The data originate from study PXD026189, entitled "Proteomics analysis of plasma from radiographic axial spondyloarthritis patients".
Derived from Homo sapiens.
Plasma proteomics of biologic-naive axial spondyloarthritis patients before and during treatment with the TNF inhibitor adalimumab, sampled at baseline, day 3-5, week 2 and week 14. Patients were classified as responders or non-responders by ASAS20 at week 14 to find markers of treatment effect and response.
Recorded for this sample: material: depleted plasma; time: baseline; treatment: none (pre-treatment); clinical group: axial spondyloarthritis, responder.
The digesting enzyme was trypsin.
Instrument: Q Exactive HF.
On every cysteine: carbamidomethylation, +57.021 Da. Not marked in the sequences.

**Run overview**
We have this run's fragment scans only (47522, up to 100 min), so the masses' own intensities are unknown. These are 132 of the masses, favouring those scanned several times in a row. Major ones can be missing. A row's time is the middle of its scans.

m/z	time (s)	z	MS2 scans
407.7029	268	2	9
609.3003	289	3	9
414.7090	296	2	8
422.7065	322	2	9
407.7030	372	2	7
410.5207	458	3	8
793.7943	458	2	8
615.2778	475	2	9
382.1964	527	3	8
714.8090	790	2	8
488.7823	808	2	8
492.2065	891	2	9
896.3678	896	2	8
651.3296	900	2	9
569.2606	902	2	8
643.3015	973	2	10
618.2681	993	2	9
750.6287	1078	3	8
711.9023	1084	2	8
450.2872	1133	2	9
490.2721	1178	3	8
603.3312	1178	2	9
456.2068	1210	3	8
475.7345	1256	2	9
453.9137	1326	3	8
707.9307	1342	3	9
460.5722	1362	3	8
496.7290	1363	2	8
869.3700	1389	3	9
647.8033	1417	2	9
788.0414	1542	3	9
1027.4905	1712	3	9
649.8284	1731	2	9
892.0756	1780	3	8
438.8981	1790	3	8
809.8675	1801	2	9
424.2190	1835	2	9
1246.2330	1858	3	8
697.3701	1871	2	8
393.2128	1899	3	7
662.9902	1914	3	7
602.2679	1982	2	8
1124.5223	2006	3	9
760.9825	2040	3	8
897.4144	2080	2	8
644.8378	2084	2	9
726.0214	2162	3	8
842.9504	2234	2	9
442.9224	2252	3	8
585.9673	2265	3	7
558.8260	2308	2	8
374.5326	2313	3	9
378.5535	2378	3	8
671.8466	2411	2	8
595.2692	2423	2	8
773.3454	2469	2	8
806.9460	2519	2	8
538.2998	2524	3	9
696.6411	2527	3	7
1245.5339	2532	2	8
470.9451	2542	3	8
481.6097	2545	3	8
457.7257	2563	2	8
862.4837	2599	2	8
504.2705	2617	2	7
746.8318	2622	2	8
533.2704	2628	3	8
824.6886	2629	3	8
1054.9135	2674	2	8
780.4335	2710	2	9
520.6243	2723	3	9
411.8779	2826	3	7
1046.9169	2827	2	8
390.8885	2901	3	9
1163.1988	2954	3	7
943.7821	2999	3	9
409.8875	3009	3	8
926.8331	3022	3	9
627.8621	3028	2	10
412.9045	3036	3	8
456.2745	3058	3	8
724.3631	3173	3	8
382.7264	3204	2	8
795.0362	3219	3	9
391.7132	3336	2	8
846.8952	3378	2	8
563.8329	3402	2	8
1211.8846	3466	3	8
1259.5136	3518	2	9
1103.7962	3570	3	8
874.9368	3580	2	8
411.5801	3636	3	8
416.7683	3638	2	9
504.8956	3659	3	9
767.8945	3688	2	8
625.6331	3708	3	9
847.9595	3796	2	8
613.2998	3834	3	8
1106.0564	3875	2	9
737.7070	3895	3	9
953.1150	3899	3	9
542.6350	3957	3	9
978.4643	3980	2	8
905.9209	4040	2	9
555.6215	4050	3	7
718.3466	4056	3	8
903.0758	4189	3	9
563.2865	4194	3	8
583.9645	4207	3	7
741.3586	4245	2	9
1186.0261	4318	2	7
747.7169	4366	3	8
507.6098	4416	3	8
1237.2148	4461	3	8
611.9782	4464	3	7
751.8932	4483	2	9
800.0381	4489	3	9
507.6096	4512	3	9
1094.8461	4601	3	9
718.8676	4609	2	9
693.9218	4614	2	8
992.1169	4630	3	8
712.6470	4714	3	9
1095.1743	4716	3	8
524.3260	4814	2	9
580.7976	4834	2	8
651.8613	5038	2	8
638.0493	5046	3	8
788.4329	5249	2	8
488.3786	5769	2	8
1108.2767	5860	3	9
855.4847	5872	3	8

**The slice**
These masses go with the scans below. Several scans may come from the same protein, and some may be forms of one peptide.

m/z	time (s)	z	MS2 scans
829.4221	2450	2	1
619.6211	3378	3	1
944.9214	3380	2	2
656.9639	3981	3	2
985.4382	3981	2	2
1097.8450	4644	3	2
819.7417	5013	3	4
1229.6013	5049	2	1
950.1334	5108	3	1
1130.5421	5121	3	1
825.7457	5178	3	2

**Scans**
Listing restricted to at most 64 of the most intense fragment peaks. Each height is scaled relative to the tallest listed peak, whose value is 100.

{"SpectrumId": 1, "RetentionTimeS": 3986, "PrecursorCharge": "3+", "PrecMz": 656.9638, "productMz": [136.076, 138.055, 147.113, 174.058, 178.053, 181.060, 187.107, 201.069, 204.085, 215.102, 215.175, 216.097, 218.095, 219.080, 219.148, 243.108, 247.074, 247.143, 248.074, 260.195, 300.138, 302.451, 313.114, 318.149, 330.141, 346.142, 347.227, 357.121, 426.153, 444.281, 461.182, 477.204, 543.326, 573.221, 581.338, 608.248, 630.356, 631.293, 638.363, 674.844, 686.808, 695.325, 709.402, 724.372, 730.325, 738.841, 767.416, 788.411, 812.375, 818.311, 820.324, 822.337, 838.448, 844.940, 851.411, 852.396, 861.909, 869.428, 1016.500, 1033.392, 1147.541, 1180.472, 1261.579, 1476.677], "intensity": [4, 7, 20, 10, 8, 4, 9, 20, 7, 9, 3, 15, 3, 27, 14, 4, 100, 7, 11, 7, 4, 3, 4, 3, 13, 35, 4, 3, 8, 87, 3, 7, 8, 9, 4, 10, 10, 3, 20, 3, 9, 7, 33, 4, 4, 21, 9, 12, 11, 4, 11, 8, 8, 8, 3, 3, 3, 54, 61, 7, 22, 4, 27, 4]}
Proposed sequence: MDVFSQNMFCAGHPSLK [high, 99%]
Annotated peaks:
- y1, 147.113
- int. DV-CO, 187.107
- int. DV, 215.102
- int. SQ, 216.097
- a2, 219.080
- int. VF-CO, 219.148
- int. QN, 243.108
- b2, 247.074
- int. VF, 247.143
- y2, 260.195
- a3, 318.149
- int. SQN, 330.141
- b3, 346.142
- y3, 347.227
- int. CAGH, 426.153
- y4, 444.281
- int. SQNM, 461.182
- y5, 581.338
- y11++, 631.293
- y6, 638.363
- y12-NH3++, 686.808
- y12++, 695.325
- y7, 709.402
- y13-NH3++, 730.325
- y13++, 738.841
- y14++, 812.375
- b7, 822.337
- y8-H2O, 851.411
- y8-NH3, 852.396
- y15++, 861.909
- y8, 869.428
- y9, 1016.500
- y10, 1147.541
- y11, 1261.579
- y13, 1476.677

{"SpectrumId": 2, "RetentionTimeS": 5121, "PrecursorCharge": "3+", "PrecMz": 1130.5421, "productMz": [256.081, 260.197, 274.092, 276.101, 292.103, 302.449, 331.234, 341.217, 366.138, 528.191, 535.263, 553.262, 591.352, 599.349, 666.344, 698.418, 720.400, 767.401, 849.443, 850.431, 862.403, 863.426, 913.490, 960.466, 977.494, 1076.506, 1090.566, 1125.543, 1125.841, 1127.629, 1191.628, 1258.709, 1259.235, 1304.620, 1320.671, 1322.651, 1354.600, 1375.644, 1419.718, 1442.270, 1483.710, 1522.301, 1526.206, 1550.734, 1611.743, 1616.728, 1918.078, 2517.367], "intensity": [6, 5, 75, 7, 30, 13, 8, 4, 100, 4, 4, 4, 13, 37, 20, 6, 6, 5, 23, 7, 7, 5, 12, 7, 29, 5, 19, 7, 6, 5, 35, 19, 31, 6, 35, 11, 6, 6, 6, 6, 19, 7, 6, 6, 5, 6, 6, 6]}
Proposed sequence: none found

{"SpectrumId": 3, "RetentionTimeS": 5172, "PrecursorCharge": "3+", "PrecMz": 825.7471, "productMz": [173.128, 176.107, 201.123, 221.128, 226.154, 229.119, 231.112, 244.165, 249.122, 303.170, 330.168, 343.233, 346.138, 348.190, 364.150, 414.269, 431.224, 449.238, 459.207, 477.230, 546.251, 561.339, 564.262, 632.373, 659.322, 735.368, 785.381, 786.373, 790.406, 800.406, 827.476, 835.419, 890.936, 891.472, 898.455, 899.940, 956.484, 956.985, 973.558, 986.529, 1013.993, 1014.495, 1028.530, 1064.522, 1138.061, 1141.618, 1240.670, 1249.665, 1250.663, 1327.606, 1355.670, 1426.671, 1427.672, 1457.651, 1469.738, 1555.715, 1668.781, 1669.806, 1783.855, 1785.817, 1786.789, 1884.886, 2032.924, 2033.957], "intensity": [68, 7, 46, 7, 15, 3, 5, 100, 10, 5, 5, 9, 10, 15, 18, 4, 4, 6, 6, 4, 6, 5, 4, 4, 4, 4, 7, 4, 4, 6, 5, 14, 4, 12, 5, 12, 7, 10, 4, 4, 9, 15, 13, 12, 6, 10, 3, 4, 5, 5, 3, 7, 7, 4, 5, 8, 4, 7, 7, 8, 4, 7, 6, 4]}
Proposed sequence: SLFTDLEAENDVLHCVAFAVPK [high, 99%]
Annotated peaks:
- a2, 173.128
- b2, 201.123
- int. FT-CO, 221.128
- y2-H2O, 226.154
- int. DL, 229.119
- int. FT-H2O, 231.112
- y2, 244.165
- int. FT, 249.122
- y3, 343.233
- int. FTD-H2O, 346.138
- b3, 348.190
- int. FTD, 364.150
- y4, 414.269
- b4-H2O, 431.224
- b4, 449.238
- int. TDLE, 459.207
- int. LFTD, 477.230
- b5-H2O, 546.251
- y5, 561.339
- b5, 564.262
- y6, 632.373
- y15++, 835.419
- y16-H2O++, 890.936
- y8, 891.472
- y16++, 899.940
- y17++, 956.484
- y17++ isotope, 956.985
- y18++, 1013.993
- y18++ isotope, 1014.495
- y9, 1028.530
- y19++, 1064.522
- y20++, 1138.061
- y10, 1141.618
- y11, 1240.670
- y13, 1469.738

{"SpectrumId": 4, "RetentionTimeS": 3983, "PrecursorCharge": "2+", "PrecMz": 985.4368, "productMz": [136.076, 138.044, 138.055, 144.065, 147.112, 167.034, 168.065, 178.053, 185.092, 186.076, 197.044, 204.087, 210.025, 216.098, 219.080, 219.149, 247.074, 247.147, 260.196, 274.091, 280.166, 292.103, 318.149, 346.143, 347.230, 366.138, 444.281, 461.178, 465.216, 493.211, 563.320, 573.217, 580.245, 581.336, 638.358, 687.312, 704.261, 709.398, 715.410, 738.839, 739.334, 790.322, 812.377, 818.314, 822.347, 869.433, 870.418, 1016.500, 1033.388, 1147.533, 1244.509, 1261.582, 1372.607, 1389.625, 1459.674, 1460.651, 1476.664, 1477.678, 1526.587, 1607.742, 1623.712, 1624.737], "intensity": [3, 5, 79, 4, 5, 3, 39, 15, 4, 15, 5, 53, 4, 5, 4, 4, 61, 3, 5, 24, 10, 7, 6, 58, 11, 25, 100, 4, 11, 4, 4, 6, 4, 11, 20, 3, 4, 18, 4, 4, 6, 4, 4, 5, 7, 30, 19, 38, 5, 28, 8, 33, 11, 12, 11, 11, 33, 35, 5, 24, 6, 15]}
Proposed sequence: MDVFSQNMFCAGHPSLK picked at isotope +1 [fairly high, 90%]
Annotated peaks:
- y1, 147.112
- int. PS, 185.092
- int. SQ, 216.098
- a2, 219.080
- b2, 247.074
- y2, 260.196
- a3, 318.149
- b3, 346.143
- y3, 347.230
- y4, 444.281
- int. SQNM, 461.178
- a4, 465.216
- b4, 493.211
- y5-H2O, 563.320
- b5, 580.245
- y5, 581.336
- y6, 638.358
- y7, 709.398
- y13++, 738.839
- y13++ isotope, 739.334
- y14++, 812.377
- b7, 822.347
- y8, 869.433
- y9, 1016.500
- y10, 1147.533
- y11, 1261.582
- y12-NH3, 1372.607
- y12, 1389.625
- y13-NH3, 1459.674
- y13, 1476.664
- y13 isotope, 1477.678
- y14, 1623.712

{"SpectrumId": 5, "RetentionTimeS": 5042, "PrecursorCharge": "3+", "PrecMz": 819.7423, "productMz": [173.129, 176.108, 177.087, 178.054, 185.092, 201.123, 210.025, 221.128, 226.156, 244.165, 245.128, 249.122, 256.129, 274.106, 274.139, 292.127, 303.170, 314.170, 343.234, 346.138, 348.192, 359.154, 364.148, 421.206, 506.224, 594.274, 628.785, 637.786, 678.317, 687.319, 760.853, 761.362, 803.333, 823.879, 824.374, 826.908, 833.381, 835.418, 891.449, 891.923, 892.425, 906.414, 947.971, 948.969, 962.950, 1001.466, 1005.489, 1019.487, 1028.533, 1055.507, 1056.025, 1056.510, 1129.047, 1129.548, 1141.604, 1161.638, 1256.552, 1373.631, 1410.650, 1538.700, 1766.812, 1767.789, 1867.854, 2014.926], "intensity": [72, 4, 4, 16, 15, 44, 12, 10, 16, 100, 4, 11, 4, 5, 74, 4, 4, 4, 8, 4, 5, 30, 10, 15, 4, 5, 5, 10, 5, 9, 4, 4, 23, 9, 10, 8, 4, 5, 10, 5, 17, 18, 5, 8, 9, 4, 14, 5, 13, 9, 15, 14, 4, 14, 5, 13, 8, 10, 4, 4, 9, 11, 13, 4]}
Proposed sequence: SLFTD[-18.0106]LEAENDVLHCVAFAVPK [very low, 20%]; else SLFT[-18.0106]DLEAENDVLHCVAFAVPK [very low, 10%]; else SLFTDLE[-18.0106]AENDVLHCVAFAVPK [very low, 5%]; else another sequence or form [medium, 65%]
Annotated peaks (best match):
- a2, 173.129
- b2, 201.123
- y2-H2O, 226.156
- y2, 244.165
- int. LEA, 314.170
- y3, 343.234
- int. FTD[-18.0106], 346.138
- b3, 348.192
- y15-NH3++, 826.908
- y15++, 835.418
- y17-NH3++, 947.971
- y9, 1028.533
- y19++, 1055.507
- y20++, 1129.047
- y10, 1141.604

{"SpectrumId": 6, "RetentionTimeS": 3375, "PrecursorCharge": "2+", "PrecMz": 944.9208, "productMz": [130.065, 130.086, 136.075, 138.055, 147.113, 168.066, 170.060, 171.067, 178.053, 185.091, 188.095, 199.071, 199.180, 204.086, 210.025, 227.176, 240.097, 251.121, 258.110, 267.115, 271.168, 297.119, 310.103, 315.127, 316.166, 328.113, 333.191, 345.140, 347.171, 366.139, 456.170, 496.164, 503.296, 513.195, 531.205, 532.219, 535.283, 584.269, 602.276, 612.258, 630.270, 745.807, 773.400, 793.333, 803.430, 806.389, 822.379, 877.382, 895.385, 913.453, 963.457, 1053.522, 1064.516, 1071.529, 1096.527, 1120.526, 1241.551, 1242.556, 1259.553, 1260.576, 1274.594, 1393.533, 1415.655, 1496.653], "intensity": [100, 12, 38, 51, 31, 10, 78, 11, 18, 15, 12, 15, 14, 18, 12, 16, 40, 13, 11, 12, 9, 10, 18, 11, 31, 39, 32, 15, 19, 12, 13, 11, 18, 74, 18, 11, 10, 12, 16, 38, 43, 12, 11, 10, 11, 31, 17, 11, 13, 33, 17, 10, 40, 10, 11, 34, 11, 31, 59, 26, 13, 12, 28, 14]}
Proposed sequence: none found

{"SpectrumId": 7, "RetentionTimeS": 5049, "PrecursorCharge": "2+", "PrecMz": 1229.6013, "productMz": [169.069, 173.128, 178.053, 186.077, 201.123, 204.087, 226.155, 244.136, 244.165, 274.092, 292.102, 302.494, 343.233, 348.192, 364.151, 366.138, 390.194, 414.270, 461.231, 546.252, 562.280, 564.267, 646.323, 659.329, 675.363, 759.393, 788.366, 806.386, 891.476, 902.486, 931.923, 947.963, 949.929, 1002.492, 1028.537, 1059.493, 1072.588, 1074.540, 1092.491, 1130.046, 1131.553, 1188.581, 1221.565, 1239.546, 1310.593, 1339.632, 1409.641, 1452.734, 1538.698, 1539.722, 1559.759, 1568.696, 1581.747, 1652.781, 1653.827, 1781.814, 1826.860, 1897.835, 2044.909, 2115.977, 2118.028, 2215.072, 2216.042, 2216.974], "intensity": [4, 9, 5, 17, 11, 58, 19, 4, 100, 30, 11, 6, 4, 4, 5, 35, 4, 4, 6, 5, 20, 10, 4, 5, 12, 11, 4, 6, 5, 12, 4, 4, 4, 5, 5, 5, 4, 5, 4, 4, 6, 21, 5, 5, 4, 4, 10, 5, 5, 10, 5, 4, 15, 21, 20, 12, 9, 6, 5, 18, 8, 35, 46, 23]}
Compared with scan 3, this peptide measures about 17.03 Da lighter. The peaks in common include scan 3's b2, b3, b5, y2, y3, y4, y8 and y9. Moved by the same mass, divided by the ion's charge: that scan's y13 to 1452.734, y17++ to 947.963.
Proposed sequence: SLFTDLEAEN[-17.0265]DVLHCVAFAVPK [medium, 70%]; else another sequence or form [very low, 30%]
Annotated peaks:
- a2, 173.128
- b2, 201.123
- y2-H2O, 226.155
- y2, 244.165
- y3, 343.233
- b3, 348.192
- int. FTD, 364.151
- y4, 414.270
- b5-H2O, 546.252
- b5, 564.267
- b6-H2O, 659.329
- b7, 806.386
- y8, 891.476
- y17++, 947.963
- y9, 1028.537
- y13, 1452.734
- y14, 1581.747
- y15, 1652.781
- b16, 1826.860
- b17, 1897.835
- b18, 2044.909
- b19, 2115.977
- b20, 2215.072

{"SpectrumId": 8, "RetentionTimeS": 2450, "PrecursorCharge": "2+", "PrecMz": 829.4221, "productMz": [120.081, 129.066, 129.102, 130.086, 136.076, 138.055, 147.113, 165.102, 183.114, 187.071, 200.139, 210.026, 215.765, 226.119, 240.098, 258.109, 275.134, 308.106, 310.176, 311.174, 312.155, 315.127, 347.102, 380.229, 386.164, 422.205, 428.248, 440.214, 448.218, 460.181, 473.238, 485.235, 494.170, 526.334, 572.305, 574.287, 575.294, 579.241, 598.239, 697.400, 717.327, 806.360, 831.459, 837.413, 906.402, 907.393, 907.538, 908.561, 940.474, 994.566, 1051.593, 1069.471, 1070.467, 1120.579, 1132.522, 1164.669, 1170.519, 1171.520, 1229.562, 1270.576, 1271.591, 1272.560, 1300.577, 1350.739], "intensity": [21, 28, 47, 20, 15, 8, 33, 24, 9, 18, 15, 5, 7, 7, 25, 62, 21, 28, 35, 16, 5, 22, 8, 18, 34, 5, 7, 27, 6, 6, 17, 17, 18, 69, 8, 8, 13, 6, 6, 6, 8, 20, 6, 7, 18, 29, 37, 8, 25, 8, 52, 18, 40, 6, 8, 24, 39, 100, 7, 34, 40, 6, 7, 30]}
Proposed sequence: FCGQ[+0.9840]LGSPLGNPPGKK [high, 98%]
Annotated peaks:
- immonium F, 120.081
- y1-H2O, 129.102
- y1-NH3, 130.086
- y1, 147.113
- b2, 308.106
- int. CGQ[+0.9840], 347.102
- int. PPGK, 380.229
- b4, 494.170
- y5, 526.334
- y7, 697.400
- y9, 907.538
- y10, 994.566
- y11, 1051.593
- b11, 1132.522
- y12, 1164.669
- b12, 1229.562
- y14, 1350.739

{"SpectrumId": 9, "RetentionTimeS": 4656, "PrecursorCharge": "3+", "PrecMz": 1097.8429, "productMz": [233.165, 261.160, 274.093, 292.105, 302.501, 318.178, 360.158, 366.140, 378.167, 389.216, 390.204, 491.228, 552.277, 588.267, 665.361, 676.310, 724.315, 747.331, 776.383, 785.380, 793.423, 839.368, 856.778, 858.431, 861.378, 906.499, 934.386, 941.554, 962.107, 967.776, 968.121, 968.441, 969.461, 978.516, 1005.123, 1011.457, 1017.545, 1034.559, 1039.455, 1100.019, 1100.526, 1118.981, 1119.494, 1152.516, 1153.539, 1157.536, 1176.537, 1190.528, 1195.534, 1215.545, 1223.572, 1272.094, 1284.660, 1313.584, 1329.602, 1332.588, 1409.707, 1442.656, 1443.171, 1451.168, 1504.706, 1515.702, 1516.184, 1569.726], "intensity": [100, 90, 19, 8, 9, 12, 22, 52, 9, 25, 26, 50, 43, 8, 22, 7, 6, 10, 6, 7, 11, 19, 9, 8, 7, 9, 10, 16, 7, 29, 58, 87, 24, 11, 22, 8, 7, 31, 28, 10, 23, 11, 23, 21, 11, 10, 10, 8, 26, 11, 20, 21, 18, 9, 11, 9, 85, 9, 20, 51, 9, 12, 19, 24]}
Proposed sequence: FLEPFDIDDHQQVHCPYDQLQIYANGK picked at isotope +1 [very low, 35%]; else FLEPFDIDDHQ[+0.9840]QVHCPYDQLQIYANGK [very low, 25%]; else FLEPFDIDDHQQ[+0.9840]VHCPYDQLQIYANGK [very low, 25%]; else another sequence or form [very low, 15%]
Annotated peaks (best match):
- a2, 233.165
- b2, 261.160
- y3, 318.178
- int. PFD, 360.158
- y4, 389.216
- b3, 390.204
- y5, 552.277
- int. PFDID, 588.267
- y6, 665.361
- y7-NH3, 776.383
- y13++, 785.380
- y7, 793.423
- y8, 906.499
- y24+++, 967.776
- y9-NH3, 1017.545
- y9, 1034.559
- y18++, 1100.019
- y18++ isotope, 1100.526
- y19++, 1157.536
- b21++, 1313.584
- y12, 1409.707
- b23-H2O++, 1442.656
- b23-NH3++, 1443.171
- y24++, 1451.168
- y25++, 1515.702
- y13, 1569.726

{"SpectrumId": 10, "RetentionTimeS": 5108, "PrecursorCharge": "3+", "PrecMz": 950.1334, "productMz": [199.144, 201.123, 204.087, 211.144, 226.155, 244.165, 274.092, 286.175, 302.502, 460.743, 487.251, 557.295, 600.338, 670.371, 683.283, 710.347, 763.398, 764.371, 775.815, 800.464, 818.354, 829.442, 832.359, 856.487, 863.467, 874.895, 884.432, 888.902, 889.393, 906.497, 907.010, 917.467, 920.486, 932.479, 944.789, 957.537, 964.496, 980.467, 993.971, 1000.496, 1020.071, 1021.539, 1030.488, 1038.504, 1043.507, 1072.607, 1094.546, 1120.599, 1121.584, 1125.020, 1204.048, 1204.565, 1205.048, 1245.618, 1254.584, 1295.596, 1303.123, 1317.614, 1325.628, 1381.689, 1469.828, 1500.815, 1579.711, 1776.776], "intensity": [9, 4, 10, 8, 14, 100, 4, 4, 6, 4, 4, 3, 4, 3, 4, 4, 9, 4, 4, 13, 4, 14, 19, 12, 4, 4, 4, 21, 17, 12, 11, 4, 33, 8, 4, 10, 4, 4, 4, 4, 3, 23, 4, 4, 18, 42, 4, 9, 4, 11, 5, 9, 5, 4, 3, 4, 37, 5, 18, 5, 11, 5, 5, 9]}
Proposed sequence: VVSMDENFHPLNELIPLVYIQDPK, carrying a calcium ion in place of two protons (+37.947 Da) at an undetermined site [fairly high, 90%]
Annotated peaks:
- b2, 199.144
- int. PL, 211.144
- y2-H2O, 226.155
- y2, 244.165
- b3, 286.175
- y4, 487.251
- y5, 600.338
- y6, 763.398
- b13++, 775.815
- b14++, 832.359
- b15++, 888.902
- y8-H2O, 957.537
- b17++, 993.971
- b18++, 1043.507
- y9, 1072.607
- y18++, 1094.546
- b19++, 1125.020
- b21++, 1245.618
- b22++, 1303.123
- y22++, 1325.628
- b15, 1776.776

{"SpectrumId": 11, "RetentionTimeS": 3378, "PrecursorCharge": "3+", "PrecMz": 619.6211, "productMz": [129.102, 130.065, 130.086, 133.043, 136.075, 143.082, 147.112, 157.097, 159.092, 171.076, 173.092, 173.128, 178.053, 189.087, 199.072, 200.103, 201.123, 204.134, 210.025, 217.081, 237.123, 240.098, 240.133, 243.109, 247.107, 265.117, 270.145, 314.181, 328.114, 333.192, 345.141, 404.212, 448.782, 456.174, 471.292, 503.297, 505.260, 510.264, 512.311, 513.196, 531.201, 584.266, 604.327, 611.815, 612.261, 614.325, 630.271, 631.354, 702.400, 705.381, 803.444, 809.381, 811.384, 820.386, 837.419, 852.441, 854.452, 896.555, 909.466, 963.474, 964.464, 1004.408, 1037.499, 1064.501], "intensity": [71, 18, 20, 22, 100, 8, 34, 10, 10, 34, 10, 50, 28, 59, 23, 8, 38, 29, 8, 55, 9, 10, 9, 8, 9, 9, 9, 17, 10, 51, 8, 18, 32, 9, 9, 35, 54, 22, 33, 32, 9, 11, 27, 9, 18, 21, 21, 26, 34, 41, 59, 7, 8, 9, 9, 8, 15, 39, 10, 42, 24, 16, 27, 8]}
Proposed sequence: ESEQGVYTCTAQGIWK [high, 99%]
Annotated peaks:
- y1-H2O, 129.102
- y1-NH3, 130.086
- immonium C(cam), 133.043
- immonium Y, 136.075
- y1, 147.112
- int. GV, 157.097
- immonium W, 159.092
- int. TA, 173.092
- a2, 189.087
- b2-H2O, 199.072
- int. AQ, 200.103
- b2, 217.081
- int. YT-CO, 237.123
- int. YT-H2O, 247.107
- int. YT, 265.117
- b3-H2O, 328.114
- y2, 333.192
- int. SEQ, 345.141
- b4-H2O, 456.174
- y4, 503.297
- b5-H2O, 513.196
- b5, 531.201
- b6-H2O, 612.261
- y5-NH3, 614.325
- b6, 630.271
- y5, 631.354
- y6, 702.400
- y7, 803.444
- y8, 963.474
- y9, 1064.501

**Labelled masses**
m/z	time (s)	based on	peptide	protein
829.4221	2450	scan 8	FCGQ[+0.9840]LGSPLGNPPGKK	C1R
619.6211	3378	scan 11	ESEQGVYTCTAQGIWK	C1R
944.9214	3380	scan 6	no label	-
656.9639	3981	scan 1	MDVFSQNMFCAGHPSLK	C1R
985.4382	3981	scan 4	MDVFSQNMFCAGHPSLK picked at isotope +1	C1R
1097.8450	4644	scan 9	FLEPFDIDDHQQVHCPYDQLQIYANGK picked at isotope +1 (modification uncertain)	C1R
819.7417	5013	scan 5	SLFTD[-18.0106]LEAENDVLHCVAFAVPK (only a guess)	A2M, if the peptide is right
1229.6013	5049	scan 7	SLFTDLEAEN[-17.0265]DVLHCVAFAVPK (uncertain)	A2M, if the peptide is right
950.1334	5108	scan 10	VVSMDENFHPLNELIPLVYIQDPK with a calcium ion in place of two protons (+37.947 Da) (unlocalised)	A2M
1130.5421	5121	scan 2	no label	-
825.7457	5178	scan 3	SLFTDLEAENDVLHCVAFAVPK	A2M

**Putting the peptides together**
- Scans 1, 4, 8, 9 and 11: 4 peptides of Complement C1r subcomponent (C1R, P00736). These scans cover residues 88-103, 236-262, 421-436 and 630-646 of its 705 residues.
- Scans 3 and 10: 2 peptides of Alpha-2-macroglobulin (A2M, P01023). These scans cover residues 72-93 and 148-171 of its 1474 residues. Scans 5 and 7 may belong here too.